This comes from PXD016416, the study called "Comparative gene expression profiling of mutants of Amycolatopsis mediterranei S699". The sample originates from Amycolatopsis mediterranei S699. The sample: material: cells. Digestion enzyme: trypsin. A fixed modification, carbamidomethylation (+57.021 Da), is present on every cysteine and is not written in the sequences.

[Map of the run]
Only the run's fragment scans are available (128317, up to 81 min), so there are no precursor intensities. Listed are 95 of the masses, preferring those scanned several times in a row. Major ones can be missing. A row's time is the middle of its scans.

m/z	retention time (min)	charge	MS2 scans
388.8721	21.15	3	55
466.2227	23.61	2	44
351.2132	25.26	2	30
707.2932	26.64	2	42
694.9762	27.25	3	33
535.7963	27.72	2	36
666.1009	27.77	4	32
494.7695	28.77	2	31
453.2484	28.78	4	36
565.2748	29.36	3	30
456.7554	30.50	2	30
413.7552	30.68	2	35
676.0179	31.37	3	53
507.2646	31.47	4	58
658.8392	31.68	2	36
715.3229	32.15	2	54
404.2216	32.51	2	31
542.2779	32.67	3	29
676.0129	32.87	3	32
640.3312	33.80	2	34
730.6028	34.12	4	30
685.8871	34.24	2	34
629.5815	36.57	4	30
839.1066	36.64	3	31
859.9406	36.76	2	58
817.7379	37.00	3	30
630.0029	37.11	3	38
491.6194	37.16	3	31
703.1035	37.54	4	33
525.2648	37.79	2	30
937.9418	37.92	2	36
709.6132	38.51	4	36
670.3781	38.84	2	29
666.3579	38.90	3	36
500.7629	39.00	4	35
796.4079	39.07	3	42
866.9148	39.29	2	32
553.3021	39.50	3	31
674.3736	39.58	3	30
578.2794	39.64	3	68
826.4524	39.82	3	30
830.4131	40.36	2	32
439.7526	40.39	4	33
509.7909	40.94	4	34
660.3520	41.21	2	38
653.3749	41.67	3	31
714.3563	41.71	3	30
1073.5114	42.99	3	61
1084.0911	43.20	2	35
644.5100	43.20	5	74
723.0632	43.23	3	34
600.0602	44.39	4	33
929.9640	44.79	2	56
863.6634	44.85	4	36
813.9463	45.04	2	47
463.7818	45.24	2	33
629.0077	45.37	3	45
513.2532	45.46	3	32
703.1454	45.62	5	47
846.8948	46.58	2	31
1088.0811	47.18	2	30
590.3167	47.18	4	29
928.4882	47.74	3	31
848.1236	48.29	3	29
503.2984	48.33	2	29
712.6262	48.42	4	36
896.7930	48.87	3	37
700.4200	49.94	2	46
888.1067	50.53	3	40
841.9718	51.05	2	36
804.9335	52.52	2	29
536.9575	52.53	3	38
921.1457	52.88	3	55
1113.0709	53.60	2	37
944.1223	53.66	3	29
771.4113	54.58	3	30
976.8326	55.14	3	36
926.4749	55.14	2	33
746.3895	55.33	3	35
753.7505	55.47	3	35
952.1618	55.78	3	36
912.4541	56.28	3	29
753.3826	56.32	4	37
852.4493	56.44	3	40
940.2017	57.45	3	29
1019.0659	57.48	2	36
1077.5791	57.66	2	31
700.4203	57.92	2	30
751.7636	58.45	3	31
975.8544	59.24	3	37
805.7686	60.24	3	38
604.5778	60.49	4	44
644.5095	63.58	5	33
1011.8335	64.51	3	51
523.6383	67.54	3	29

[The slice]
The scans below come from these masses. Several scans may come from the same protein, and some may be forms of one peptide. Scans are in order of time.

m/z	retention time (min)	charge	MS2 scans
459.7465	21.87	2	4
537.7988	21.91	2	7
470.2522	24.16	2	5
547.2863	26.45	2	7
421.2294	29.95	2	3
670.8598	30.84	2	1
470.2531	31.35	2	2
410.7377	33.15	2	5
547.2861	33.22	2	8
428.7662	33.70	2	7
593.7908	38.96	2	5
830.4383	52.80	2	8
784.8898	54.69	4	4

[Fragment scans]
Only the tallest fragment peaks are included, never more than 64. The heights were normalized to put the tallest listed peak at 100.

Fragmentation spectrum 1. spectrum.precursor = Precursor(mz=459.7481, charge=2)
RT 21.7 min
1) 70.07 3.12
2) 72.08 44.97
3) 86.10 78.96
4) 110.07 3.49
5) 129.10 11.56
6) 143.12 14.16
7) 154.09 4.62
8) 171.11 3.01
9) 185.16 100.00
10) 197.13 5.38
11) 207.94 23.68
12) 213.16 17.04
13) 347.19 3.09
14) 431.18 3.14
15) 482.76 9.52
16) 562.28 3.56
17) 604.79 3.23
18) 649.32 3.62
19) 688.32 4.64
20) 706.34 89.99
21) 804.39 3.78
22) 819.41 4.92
Rank 1: VIGSAGSAEK (near certain)
From: NADP-dependent oxidoreductase (RAM_02270, A0A9R0NQW4)
Ions assigned: 185.16 -> a2 | 706.34 -> y8 | 86.10 -> imm. L/I | 72.08 -> imm. V | 213.16 -> b2 | 129.10 -> y1-H2O | 819.41 -> y9 | 688.32 -> y8-H2O | 649.32 -> y7 | 562.28 -> y6 | 347.19 -> y3

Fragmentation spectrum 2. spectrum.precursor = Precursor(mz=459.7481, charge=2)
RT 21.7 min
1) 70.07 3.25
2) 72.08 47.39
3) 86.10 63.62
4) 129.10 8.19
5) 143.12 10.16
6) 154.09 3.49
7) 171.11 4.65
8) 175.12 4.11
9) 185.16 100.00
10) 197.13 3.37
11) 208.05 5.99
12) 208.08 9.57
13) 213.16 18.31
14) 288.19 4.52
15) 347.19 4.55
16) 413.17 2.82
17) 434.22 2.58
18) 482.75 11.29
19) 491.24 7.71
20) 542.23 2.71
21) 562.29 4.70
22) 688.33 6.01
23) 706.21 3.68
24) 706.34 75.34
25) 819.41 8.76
The same precursor as scan 1 and at about the same time. The peaks in common include that scan's b2, y3, y6, y8 and y9.
Rank 1: VIGSAGSAEK (near certain)
From: NADP-dependent oxidoreductase (RAM_02270, A0A9R0NQW4)
Ions assigned: 185.16 -> a2 | 706.34 -> y8 | 86.10 -> imm. L/I | 72.08 -> imm. V | 213.16 -> b2 | 143.12 -> IG-CO internal | 819.41 -> y9 | 129.10 -> y1-H2O | 491.24 -> y5 | 688.33 -> y8-H2O | 562.29 -> y6 | 171.11 -> IG internal | 347.19 -> y3 | 434.22 -> y4

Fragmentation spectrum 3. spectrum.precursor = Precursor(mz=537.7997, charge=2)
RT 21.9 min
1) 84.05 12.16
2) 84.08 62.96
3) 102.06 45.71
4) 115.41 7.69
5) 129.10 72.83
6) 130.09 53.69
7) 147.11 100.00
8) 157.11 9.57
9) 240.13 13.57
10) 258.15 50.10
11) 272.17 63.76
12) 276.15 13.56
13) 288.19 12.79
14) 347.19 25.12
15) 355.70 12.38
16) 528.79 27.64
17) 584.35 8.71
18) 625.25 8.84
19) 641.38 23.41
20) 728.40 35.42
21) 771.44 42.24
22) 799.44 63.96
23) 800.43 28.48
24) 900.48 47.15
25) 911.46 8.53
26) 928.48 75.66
Rank 1: RVIGSAGSAEK (near certain)
From: NADP-dependent oxidoreductase (RAM_02270, A0A9R0NQW4)
Ions assigned: 147.11 -> y1 | 928.48 -> b10 | 129.10 -> y1-H2O | 799.44 -> b9 | 84.08 -> imm. K-NH3 | 130.09 -> y1-NH3 | 258.15 -> y2-H2O | 900.48 -> y10-H2O | 102.06 -> imm. E | 771.44 -> a9 | 728.40 -> b8 | 528.79 -> precursor-H2O^2 | 347.19 -> y3 | 641.38 -> b7 | 276.15 -> y2 | 355.70 -> b8-H2O^2 | 84.05 -> imm. E-H2O | 584.35 -> b6 | 911.46 -> b10-NH3

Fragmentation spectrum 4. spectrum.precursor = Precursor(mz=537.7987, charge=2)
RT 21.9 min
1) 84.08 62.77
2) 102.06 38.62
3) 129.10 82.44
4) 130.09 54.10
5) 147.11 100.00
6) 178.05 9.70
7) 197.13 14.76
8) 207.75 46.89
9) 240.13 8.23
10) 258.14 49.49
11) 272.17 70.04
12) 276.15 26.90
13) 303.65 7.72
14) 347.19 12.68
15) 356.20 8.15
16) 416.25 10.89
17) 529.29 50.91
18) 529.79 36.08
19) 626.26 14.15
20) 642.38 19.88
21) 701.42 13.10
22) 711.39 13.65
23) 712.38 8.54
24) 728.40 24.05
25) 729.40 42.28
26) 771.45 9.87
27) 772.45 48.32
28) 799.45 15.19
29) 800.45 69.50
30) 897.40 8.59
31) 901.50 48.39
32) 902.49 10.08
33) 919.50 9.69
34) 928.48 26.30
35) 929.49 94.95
Same precursor as scan 3 and at about the same time. Recurring here: scan 3's b8, b9, b10, y1, y2 and y3.
Rank 1: RVIGSAGSAEK (very likely)
From: NADP-dependent oxidoreductase (RAM_02270, A0A9R0NQW4)
Ions assigned: 147.11 -> y1 | 129.10 -> y1-H2O | 84.08 -> imm. K-NH3 | 130.09 -> y1-NH3 | 258.14 -> y2-H2O | 102.06 -> imm. E | 276.15 -> y2 | 928.48 -> b10 | 728.40 -> b8 | 799.45 -> b9 | 347.19 -> y3 | 771.45 -> a9

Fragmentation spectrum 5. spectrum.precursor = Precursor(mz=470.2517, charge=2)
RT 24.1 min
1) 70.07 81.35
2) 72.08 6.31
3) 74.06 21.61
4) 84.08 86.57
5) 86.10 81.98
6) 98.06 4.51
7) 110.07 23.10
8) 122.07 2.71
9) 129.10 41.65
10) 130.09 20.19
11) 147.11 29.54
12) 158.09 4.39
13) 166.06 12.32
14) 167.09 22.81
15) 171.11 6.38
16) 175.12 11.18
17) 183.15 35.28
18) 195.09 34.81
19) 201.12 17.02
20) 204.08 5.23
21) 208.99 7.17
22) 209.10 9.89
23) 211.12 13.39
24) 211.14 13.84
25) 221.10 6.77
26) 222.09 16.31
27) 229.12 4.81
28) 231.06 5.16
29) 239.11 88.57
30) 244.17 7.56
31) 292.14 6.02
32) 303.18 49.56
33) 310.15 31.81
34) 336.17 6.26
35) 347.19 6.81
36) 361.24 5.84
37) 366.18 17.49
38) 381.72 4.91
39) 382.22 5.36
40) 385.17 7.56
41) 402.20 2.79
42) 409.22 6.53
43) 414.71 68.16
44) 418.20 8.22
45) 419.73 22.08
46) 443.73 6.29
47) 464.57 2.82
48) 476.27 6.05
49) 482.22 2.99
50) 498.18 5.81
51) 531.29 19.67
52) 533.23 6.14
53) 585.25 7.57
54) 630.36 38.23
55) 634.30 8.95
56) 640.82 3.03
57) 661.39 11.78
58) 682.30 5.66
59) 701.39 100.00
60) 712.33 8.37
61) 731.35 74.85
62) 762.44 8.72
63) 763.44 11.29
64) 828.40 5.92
Rank 1: THAVLDAGR (very likely)
From: NADP-dependent oxidoreductase (RAM_02270, A0A9R0NQW4)
Ions assigned: 701.39 -> y7 | 239.11 -> b2 | 86.10 -> imm. L/I | 303.18 -> y3 | 630.36 -> y6 | 310.15 -> b3 | 110.07 -> imm. H | 419.73 -> y8^2 | 74.06 -> a1 | 531.29 -> y5 | 201.12 -> LD-CO internal | 211.12 -> a2 | 175.12 -> y1 | 209.10 -> HA internal | 418.20 -> y4 | 221.10 -> b2-H2O | 409.22 -> b4 | 171.11 -> AV internal | 72.08 -> imm. V | 292.14 -> b3-H2O | 229.12 -> LD internal | 158.09 -> y1-NH3
Another precursor seems to contribute: KDDSSITGKDTLK (3+, m/z 469.91): 147.11 -> y1 | 361.24 -> y3 | 476.27 -> y4 | 661.39 -> y6 | 762.44 -> y7

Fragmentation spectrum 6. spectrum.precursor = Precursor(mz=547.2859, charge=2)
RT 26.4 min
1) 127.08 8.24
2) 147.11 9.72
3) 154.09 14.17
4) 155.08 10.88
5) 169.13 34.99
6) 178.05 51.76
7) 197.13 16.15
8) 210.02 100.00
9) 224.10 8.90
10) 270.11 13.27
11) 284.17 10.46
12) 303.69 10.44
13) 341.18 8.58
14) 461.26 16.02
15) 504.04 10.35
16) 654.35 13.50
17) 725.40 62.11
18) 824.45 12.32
Rank 1: DGPVAEQLHK (near certain)
From: NADP-dependent oxidoreductase (RAM_02270, A0A9R0NQW4)
Ions assigned: 725.40 -> y6 | 461.26 -> y8^2 | 654.35 -> y5 | 270.11 -> b3 | 824.45 -> y7 | 284.17 -> y2 | 147.11 -> y1

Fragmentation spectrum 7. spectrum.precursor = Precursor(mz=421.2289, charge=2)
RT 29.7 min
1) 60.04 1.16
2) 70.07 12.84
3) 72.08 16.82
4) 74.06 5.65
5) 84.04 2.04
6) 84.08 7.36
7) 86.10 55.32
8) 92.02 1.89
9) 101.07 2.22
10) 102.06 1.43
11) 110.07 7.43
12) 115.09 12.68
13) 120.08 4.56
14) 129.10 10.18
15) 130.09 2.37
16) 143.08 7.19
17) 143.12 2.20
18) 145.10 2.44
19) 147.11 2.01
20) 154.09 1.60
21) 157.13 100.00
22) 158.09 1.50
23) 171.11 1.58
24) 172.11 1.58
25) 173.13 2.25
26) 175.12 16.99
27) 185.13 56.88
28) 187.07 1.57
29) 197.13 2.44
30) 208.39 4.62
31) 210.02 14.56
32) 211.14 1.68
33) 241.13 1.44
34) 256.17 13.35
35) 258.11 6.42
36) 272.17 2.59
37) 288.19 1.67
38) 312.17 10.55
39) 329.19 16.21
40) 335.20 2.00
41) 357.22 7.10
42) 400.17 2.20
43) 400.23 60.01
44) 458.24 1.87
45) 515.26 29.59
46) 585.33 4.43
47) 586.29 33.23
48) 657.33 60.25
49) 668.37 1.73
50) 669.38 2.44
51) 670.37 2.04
Rank 1: ALAADAPGR (near certain)
From: Bacterial SCP orthologue domain-containing protein (RAM_46365, A0A9R0P7F8)
Ions assigned: 157.13 -> a2 | 657.33 -> y7 | 400.23 -> y4 | 185.13 -> b2 | 86.10 -> imm. L/I | 586.29 -> y6 | 515.26 -> y5 | 175.12 -> y1 | 329.19 -> y3 | 256.17 -> b3 | 70.07 -> imm. P | 115.09 -> AA-CO internal | 312.17 -> y3-NH3 | 143.08 -> AA internal | 258.11 -> AAD internal | 187.07 -> AD internal | 158.09 -> y1-NH3

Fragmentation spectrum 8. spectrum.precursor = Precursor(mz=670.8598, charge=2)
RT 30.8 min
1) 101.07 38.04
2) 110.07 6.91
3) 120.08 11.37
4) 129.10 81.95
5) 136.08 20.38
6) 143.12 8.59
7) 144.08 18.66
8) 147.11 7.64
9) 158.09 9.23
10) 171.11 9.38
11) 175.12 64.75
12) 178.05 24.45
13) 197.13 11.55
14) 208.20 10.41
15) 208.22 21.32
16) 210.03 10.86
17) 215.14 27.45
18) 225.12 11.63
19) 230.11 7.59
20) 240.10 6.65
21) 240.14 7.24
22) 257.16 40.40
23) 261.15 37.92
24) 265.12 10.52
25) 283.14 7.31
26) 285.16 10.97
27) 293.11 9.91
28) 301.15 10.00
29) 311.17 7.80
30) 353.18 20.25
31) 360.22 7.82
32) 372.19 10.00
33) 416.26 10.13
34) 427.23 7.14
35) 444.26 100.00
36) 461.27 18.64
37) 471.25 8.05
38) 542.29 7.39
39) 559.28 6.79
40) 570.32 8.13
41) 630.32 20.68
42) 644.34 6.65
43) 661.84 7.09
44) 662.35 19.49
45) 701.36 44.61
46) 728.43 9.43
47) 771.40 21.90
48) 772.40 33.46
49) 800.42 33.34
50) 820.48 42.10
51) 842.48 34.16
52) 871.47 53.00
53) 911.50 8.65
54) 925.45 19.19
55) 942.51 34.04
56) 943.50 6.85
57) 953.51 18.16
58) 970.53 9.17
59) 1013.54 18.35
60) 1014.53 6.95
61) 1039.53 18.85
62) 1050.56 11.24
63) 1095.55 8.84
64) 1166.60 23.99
Rank 1: none found

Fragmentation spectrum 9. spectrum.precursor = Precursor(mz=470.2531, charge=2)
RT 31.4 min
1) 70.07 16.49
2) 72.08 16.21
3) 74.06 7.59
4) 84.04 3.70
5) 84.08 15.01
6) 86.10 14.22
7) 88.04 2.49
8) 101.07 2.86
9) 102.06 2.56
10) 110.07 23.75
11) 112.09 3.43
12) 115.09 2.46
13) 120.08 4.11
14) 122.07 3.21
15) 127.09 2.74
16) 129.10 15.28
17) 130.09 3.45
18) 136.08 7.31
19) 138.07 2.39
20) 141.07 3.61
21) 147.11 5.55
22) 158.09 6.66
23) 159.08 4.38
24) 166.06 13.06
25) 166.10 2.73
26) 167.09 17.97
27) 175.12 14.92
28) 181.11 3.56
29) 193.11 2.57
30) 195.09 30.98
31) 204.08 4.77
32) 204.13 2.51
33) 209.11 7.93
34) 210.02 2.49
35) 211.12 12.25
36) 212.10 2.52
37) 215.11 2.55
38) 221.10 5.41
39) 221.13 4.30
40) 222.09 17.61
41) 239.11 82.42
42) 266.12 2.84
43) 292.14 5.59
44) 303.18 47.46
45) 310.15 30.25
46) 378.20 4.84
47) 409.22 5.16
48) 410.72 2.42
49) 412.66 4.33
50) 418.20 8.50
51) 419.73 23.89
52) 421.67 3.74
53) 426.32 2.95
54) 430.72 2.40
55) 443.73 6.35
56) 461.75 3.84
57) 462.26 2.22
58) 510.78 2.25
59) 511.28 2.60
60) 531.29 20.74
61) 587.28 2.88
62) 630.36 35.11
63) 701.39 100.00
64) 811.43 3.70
Same precursor as scan 5, but 7 min later. The peaks in common include that scan's b4, y1, y3, y4, y5, y6, y7 and y8^2.
Rank 1: THAVLDAGR (near certain)
From: NADP-dependent oxidoreductase (RAM_02270, A0A9R0NQW4)
Ions assigned: 701.39 -> y7 | 239.11 -> b2 | 303.18 -> y3 | 630.36 -> y6 | 310.15 -> b3 | 419.73 -> y8^2 | 110.07 -> imm. H | 531.29 -> y5 | 72.08 -> imm. V | 175.12 -> y1 | 86.10 -> imm. L/I | 211.12 -> a2 | 418.20 -> y4 | 209.11 -> HA internal | 74.06 -> a1 | 158.09 -> y1-NH3 | 292.14 -> b3-H2O | 221.10 -> b2-H2O | 409.22 -> b4 | 181.11 -> HA-CO internal | 112.09 -> imm. R-NH3 | 215.11 -> y2-NH3 | 88.04 -> imm. D | 410.72 -> y8-H2O^2

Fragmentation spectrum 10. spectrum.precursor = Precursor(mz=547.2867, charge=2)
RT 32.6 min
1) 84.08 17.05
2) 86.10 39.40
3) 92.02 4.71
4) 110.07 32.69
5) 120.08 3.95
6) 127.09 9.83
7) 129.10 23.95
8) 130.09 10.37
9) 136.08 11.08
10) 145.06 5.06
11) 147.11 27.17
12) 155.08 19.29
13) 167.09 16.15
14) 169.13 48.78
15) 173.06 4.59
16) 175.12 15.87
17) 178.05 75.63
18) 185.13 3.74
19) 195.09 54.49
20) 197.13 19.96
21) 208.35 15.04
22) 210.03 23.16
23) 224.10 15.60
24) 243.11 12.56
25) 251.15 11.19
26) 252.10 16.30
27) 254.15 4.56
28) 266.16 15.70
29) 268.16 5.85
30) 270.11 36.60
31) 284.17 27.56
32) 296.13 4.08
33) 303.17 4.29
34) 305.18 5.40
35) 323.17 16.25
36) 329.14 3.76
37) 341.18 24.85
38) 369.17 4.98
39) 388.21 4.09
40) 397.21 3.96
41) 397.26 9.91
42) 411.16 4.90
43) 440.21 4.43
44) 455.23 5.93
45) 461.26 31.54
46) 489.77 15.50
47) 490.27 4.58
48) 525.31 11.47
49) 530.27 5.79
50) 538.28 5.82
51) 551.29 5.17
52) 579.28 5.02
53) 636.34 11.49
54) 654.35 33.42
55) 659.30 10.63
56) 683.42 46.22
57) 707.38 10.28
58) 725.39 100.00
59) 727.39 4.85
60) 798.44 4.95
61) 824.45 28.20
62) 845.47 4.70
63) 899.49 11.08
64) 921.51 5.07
Same precursor as scan 6, but 6 min later. The peaks in common include scan 6's b3, y1, y2, y5, y6, y7 and y8^2.
Rank 1: DGPVAEQLHK (near certain)
From: NADP-dependent oxidoreductase (RAM_02270, A0A9R0NQW4)
Ions assigned: 725.39 -> y6 | 169.13 -> PV-CO internal | 86.10 -> imm. L/I | 270.11 -> b3 | 654.35 -> y5 | 110.07 -> imm. H | 461.26 -> y8^2 | 824.45 -> y7 | 284.17 -> y2 | 147.11 -> y1 | 341.18 -> a4 | 129.10 -> y1-H2O | 197.13 -> PV internal | 155.08 -> GP internal | 84.08 -> imm. K-NH3 | 252.10 -> b3-H2O | 266.16 -> y2-H2O | 489.77 -> y9^2 | 636.34 -> y5-H2O | 525.31 -> y4 | 251.15 -> LH internal | 130.09 -> y1-NH3 | 707.38 -> y6-H2O | 397.26 -> y3 | 127.09 -> GP-CO internal | 268.16 -> PVA internal | 538.28 -> precursor-H2O^2 | 921.51 -> y8 | 145.06 -> a2 | 369.17 -> b4 | 173.06 -> b2 | 254.15 -> GPV internal | 440.21 -> b5 | 397.21 -> PVAE internal | 329.14 -> AEQ internal
Another precursor seems to contribute: GHTDPAVLQR (2+, m/z 547.29): 175.12 -> y1 | 195.09 -> b2 | 303.17 -> y2 | 411.16 -> b4 | 683.42 -> y6 | 798.44 -> y7 | 899.49 -> y8

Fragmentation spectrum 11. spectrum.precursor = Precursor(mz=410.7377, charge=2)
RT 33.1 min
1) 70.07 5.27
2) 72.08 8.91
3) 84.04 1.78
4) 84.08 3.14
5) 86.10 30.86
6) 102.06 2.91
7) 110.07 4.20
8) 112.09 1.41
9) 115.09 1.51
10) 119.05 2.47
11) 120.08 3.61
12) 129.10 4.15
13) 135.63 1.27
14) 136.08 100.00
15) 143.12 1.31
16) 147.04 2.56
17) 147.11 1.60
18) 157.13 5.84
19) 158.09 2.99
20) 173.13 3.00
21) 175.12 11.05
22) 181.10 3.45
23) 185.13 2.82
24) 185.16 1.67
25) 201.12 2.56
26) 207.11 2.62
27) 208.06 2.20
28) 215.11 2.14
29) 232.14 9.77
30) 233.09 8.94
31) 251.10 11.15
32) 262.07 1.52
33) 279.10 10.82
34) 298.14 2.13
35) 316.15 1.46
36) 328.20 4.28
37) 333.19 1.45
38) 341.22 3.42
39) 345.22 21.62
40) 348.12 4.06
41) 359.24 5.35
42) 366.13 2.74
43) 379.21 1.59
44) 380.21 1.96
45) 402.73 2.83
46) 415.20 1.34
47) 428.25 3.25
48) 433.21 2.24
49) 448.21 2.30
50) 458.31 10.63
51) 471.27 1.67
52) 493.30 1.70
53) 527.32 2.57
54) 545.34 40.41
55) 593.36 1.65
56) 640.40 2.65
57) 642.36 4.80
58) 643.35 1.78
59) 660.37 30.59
Rank 1: no peptide assigned

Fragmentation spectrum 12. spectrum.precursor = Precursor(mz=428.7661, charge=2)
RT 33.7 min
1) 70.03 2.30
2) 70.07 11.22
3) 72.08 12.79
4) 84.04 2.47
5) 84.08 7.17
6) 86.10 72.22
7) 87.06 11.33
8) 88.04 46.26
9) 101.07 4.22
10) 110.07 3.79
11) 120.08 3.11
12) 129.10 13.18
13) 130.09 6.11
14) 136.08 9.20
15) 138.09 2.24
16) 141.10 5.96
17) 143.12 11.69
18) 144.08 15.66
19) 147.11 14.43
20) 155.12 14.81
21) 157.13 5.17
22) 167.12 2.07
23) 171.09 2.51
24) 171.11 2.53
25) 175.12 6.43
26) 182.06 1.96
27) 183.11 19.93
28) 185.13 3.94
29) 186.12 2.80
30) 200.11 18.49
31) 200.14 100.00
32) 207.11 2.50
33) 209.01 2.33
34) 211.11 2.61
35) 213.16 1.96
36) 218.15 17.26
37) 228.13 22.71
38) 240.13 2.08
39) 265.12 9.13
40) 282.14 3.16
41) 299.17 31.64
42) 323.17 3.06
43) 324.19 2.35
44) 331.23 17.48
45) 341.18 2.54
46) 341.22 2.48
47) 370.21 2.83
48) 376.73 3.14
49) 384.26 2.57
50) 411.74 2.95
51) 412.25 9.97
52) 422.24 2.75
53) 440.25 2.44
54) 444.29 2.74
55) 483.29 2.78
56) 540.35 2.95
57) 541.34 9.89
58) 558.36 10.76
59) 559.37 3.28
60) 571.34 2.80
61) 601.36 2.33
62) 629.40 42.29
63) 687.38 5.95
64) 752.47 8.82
Rank 1: NLAQVIAK (near certain)
From: NADP-dependent oxidoreductase (RAM_02270, A0A9R0NQW4)
Ions assigned: 200.14 -> a2 | 86.10 -> imm. L/I | 629.40 -> y6 | 299.17 -> b3 | 228.13 -> b2 | 331.23 -> y3 | 218.15 -> y2 | 147.11 -> y1 | 129.10 -> y1-H2O | 72.08 -> imm. V | 87.06 -> a1 | 558.36 -> y5 | 412.25 -> LAQV internal | 541.34 -> y5-NH3 | 84.08 -> imm. K-NH3 | 130.09 -> y1-NH3 | 157.13 -> LA-CO internal | 101.07 -> imm. Q | 185.13 -> LA internal | 282.14 -> b3-NH3 | 211.11 -> b2-NH3 | 341.22 -> QVI internal | 84.04 -> imm. Q-NH3 | 213.16 -> VI internal

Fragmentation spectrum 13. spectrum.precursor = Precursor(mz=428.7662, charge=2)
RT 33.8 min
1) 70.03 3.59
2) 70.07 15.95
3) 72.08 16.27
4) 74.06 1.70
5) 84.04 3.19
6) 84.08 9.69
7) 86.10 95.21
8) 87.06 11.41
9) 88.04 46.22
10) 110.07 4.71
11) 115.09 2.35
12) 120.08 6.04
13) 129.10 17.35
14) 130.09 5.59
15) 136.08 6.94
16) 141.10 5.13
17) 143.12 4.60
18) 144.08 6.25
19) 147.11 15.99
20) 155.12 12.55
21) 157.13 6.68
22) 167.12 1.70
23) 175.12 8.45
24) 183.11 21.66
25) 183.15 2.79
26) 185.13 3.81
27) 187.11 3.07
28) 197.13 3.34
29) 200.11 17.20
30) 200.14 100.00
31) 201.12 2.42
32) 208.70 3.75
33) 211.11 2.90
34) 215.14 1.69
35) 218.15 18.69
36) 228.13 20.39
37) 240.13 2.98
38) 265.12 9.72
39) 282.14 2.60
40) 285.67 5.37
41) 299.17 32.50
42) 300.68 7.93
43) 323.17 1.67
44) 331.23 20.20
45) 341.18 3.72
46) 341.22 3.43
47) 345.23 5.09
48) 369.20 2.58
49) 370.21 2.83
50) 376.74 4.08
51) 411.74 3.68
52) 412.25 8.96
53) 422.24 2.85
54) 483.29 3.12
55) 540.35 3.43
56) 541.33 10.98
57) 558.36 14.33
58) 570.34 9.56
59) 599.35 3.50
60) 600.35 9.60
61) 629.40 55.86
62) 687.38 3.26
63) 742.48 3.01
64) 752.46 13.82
Same precursor as scan 12 and at about the same time. Recurring here: that scan's b2, b3, y1, y2, y3, y5 and y6.
Rank 1: NLAQVIAK (near certain)
From: NADP-dependent oxidoreductase (RAM_02270, A0A9R0NQW4)
Ions assigned: 200.14 -> a2 | 86.10 -> imm. L/I | 629.40 -> y6 | 299.17 -> b3 | 228.13 -> b2 | 331.23 -> y3 | 218.15 -> y2 | 129.10 -> y1-H2O | 72.08 -> imm. V | 147.11 -> y1 | 558.36 -> y5 | 87.06 -> a1 | 541.33 -> y5-NH3 | 84.08 -> imm. K-NH3 | 412.25 -> LAQV internal | 157.13 -> LA-CO internal | 130.09 -> y1-NH3 | 185.13 -> LA internal | 341.22 -> QVI internal | 84.04 -> imm. Q-NH3 | 742.48 -> y7 | 211.11 -> b2-NH3 | 282.14 -> b3-NH3 | 201.12 -> y2-NH3

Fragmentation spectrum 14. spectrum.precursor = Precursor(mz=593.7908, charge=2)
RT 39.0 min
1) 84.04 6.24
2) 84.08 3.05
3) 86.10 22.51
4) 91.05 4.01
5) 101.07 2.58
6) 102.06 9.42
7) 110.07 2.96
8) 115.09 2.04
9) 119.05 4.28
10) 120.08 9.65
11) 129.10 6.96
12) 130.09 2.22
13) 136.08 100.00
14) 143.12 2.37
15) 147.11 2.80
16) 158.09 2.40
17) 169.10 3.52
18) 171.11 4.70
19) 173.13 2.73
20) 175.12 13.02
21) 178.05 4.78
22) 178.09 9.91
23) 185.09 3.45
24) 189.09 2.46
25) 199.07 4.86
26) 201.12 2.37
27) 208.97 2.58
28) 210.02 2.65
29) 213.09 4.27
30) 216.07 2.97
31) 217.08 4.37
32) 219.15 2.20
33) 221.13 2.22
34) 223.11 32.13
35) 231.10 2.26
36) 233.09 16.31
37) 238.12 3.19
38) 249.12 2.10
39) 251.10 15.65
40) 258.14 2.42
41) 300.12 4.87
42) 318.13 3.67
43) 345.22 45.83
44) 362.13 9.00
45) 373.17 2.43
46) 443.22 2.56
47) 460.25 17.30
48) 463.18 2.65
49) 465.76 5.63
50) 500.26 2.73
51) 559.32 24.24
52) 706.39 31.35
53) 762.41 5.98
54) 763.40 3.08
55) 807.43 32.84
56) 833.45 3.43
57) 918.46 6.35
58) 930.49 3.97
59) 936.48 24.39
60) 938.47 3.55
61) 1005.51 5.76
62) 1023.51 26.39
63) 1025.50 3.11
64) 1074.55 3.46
Rank 1: YSETFVDGIR (near certain)
From: NADP-dependent oxidoreductase (RAM_02270, A0A9R0NQW4)
Ions assigned: 136.08 -> imm. Y | 345.22 -> y3 | 807.43 -> y7 | 223.11 -> a2 | 706.39 -> y6 | 1023.51 -> y9 | 936.48 -> y8 | 559.32 -> y5 | 86.10 -> imm. L/I | 460.25 -> y4 | 233.09 -> b2-H2O | 251.10 -> b2 | 175.12 -> y1 | 120.08 -> imm. F | 102.06 -> imm. E | 362.13 -> b3-H2O | 918.46 -> y8-H2O | 84.04 -> imm. E-H2O | 1005.51 -> y9-H2O | 300.12 -> SET-H2O internal | 199.07 -> SE-H2O internal | 217.08 -> SE internal | 213.09 -> ET-H2O internal | 318.13 -> SET internal | 463.18 -> b4-H2O | 443.22 -> y4-NH3 | 189.09 -> SE-CO internal | 158.09 -> y1-NH3 | 231.10 -> ET internal | 221.13 -> TF-CO internal | 249.12 -> TF internal
Another precursor seems to contribute: IGSPASWTAAVK (2+, m/z 594.32): 147.11 -> y1 | 171.11 -> b2 | 258.14 -> b3 | 762.41 -> y7 | 833.45 -> y8 | 1074.55 -> y11

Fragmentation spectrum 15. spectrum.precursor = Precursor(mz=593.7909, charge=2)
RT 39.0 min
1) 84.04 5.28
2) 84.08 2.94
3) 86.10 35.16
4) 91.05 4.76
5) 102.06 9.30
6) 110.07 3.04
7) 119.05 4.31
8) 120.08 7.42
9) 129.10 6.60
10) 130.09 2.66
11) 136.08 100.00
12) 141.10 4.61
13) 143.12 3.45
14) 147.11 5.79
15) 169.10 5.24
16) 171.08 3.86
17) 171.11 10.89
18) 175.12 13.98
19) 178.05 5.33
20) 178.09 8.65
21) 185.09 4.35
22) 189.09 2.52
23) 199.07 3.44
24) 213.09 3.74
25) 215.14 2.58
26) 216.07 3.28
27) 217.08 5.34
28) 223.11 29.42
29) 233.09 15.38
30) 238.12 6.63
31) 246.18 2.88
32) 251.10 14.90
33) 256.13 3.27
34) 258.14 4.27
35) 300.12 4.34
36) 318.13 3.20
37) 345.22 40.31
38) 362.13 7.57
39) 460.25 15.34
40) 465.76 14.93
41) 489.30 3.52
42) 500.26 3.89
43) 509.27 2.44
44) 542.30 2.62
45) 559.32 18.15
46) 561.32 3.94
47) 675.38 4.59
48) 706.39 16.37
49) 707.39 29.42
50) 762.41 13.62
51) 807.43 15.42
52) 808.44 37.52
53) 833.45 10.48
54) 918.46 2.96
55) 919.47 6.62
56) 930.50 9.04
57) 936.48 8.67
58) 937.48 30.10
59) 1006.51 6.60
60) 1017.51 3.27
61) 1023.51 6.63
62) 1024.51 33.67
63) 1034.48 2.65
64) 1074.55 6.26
The same precursor as scan 14 and at about the same time. The peaks in common include scan 14's y1, y3, y4, y5, y6, y7, y8 and y9.
Rank 1: YSETFVDGIR (near certain)
From: NADP-dependent oxidoreductase (RAM_02270, A0A9R0NQW4)
Ions assigned: 136.08 -> imm. Y | 345.22 -> y3 | 86.10 -> imm. L/I | 223.11 -> a2 | 559.32 -> y5 | 706.39 -> y6 | 807.43 -> y7 | 233.09 -> b2-H2O | 460.25 -> y4 | 251.10 -> b2 | 175.12 -> y1 | 102.06 -> imm. E | 936.48 -> y8 | 362.13 -> b3-H2O | 120.08 -> imm. F | 1023.51 -> y9 | 217.08 -> SE internal | 84.04 -> imm. E-H2O | 300.12 -> SET-H2O internal | 199.07 -> SE-H2O internal | 318.13 -> SET internal | 918.46 -> y8-H2O | 189.09 -> SE-CO internal
Another precursor seems to contribute: IGSPASWTAAVK (2+, m/z 594.32): 147.11 -> y1 | 171.11 -> b2 | 246.18 -> y2 | 489.30 -> y5 | 675.38 -> y6 | 762.41 -> y7 | 833.45 -> y8 | 930.50 -> y9 | 1074.55 -> y11

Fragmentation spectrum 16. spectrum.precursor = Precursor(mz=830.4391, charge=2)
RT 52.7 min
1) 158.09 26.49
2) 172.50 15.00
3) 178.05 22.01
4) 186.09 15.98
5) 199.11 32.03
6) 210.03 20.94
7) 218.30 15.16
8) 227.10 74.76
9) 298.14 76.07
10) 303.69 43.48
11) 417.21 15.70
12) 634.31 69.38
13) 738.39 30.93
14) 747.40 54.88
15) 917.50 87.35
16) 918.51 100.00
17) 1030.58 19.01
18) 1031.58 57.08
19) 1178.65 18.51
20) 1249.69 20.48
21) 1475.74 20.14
Rank 1: NAPEAFLGLLSGANTGK (very likely)
From: NADP-dependent oxidoreductase (RAM_02270, A0A9R0NQW4)
Ions assigned: 918.51 -> y10 M+1 | 917.50 -> y10 | 298.14 -> APE internal | 634.31 -> y7 | 747.40 -> y8 | 158.09 -> a2 | 1030.58 -> y11 | 186.09 -> b2

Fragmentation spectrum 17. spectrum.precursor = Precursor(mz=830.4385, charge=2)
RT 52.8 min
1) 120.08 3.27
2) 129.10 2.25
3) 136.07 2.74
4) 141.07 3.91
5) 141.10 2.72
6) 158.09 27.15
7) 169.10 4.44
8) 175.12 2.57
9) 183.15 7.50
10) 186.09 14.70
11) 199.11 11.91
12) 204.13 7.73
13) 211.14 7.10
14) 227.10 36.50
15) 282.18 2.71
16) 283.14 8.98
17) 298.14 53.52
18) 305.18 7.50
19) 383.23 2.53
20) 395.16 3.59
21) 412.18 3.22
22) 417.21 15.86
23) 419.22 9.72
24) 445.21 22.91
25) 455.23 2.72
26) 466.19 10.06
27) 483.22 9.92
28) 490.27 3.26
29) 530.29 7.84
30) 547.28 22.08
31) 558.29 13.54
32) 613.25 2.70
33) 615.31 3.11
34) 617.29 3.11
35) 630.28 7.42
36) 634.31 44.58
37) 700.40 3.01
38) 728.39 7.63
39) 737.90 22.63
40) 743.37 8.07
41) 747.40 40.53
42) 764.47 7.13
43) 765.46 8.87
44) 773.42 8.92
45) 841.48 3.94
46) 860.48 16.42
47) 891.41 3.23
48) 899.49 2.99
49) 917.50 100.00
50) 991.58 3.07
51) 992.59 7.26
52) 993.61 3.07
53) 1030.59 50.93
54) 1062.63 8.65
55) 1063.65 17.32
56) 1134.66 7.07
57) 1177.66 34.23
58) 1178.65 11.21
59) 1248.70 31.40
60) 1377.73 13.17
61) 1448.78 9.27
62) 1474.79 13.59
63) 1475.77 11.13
The same precursor as scan 16 and at about the same time. Recurring here: scan 16's b2, y7, y8, y10 and y11.
Rank 1: NAPEAFLGLLSGANTGK (near certain)
From: NADP-dependent oxidoreductase (RAM_02270, A0A9R0NQW4)
Ions assigned: 917.50 -> y10 | 298.14 -> APE internal | 1030.59 -> y11 | 634.31 -> y7 | 747.40 -> y8 | 227.10 -> PE internal | 1177.66 -> y12 | 1248.70 -> y13 | 158.09 -> a2 | 445.21 -> PEAF internal | 737.90 -> y15^2 | 547.28 -> y6 | 860.48 -> y9 | 186.09 -> b2 | 1474.79 -> y15 | 558.29 -> PEAFL internal | 1377.73 -> y14 | 199.11 -> PE-CO internal | 466.19 -> b5-NH3 | 483.22 -> b5 | 419.22 -> y4 | 283.14 -> b3 | 773.42 -> y16^2 | 743.37 -> b7 | 204.13 -> y2 | 305.18 -> y3 | 630.28 -> b6 | 169.10 -> AP internal | 395.16 -> b4-NH3 | 120.08 -> imm. F | 490.27 -> y5 | 412.18 -> b4 | 617.29 -> y7-NH3 | 899.49 -> y10-H2O | 455.23 -> a5 | 141.10 -> AP-CO internal | 613.25 -> b6-NH3 | 129.10 -> y1-H2O
Another precursor seems to contribute: LPAENAANISYLLLR (2+, m/z 829.47): 175.12 -> y1 | 211.14 -> b2 | 282.18 -> b3 | 764.47 -> y6 | 991.58 -> y8 | 1062.63 -> y9

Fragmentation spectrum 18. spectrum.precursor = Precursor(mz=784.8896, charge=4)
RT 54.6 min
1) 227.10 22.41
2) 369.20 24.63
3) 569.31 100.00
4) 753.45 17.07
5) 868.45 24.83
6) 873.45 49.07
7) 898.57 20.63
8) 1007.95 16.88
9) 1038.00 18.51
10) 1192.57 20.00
Rank 1: AAPEGIDVYFDNVGGEHLEAAIDAITVHGR (toss-up)
From: NADP-dependent oxidoreductase (RAM_02270, A0A9R0NQW4), if the peptide is right
Ions assigned: 569.31 -> y5 | 873.45 -> y17^2 | 868.45 -> y8 | 369.20 -> y3 | 227.10 -> PE internal | 1192.57 -> b23^2 | 753.45 -> y7

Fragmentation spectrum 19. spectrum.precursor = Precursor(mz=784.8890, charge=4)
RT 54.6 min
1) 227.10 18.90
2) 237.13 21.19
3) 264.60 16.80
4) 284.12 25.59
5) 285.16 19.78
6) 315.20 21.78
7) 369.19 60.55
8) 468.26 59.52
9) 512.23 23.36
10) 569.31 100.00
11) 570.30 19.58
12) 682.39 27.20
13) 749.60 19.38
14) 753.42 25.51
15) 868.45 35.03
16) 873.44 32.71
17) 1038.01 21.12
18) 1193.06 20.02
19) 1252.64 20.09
Rank 1: AAPEGIDVYFDNVGGEHLEAAIDAITVHGR (very likely)
From: NADP-dependent oxidoreductase (RAM_02270, A0A9R0NQW4)
Ions assigned: 569.31 -> y5 | 369.19 -> y3 | 468.26 -> y4 | 868.45 -> y8 | 873.44 -> y17^2 | 682.39 -> y6 | 284.12 -> PEG internal | 753.42 -> y7 | 1252.64 -> y12 | 285.16 -> y5^2 | 227.10 -> PE internal

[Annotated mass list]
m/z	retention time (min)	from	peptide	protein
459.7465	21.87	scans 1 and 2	VIGSAGSAEK	NADP-dependent oxidoreductase (A0A9R0NQW4)
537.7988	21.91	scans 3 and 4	RVIGSAGSAEK	NADP-dependent oxidoreductase (A0A9R0NQW4)
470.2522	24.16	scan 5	THAVLDAGR	NADP-dependent oxidoreductase (A0A9R0NQW4)
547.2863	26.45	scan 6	DGPVAEQLHK	NADP-dependent oxidoreductase (A0A9R0NQW4)
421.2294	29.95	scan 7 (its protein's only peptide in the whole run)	ALAADAPGR	Bacterial SCP orthologue domain-containing protein (A0A9R0P7F8) (rests on one peptide)
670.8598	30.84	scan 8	unknown	-
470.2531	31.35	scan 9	THAVLDAGR	NADP-dependent oxidoreductase (A0A9R0NQW4)
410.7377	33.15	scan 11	unknown	-
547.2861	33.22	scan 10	DGPVAEQLHK	NADP-dependent oxidoreductase (A0A9R0NQW4)
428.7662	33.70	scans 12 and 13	NLAQVIAK	NADP-dependent oxidoreductase (A0A9R0NQW4)
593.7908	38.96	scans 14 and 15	YSETFVDGIR	NADP-dependent oxidoreductase (A0A9R0NQW4)
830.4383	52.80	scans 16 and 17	NAPEAFLGLLSGANTGK	NADP-dependent oxidoreductase (A0A9R0NQW4)
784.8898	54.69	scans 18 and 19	AAPEGIDVYFDNVGGEHLEAAIDAITVHGR	NADP-dependent oxidoreductase (A0A9R0NQW4)

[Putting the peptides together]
- Scans 1, 2, 3, 4, 5, 6, 9, 10, 12, 13, 14, 15, 16, 17 and 19: 8 peptides of NADP-dependent oxidoreductase (RAM_02270, A0A9R0NQW4). These scans cover residues 100-108, 173-183, 201-240, 261-268 and 302-328 of its 335 residues. Scan 18 may belong here too.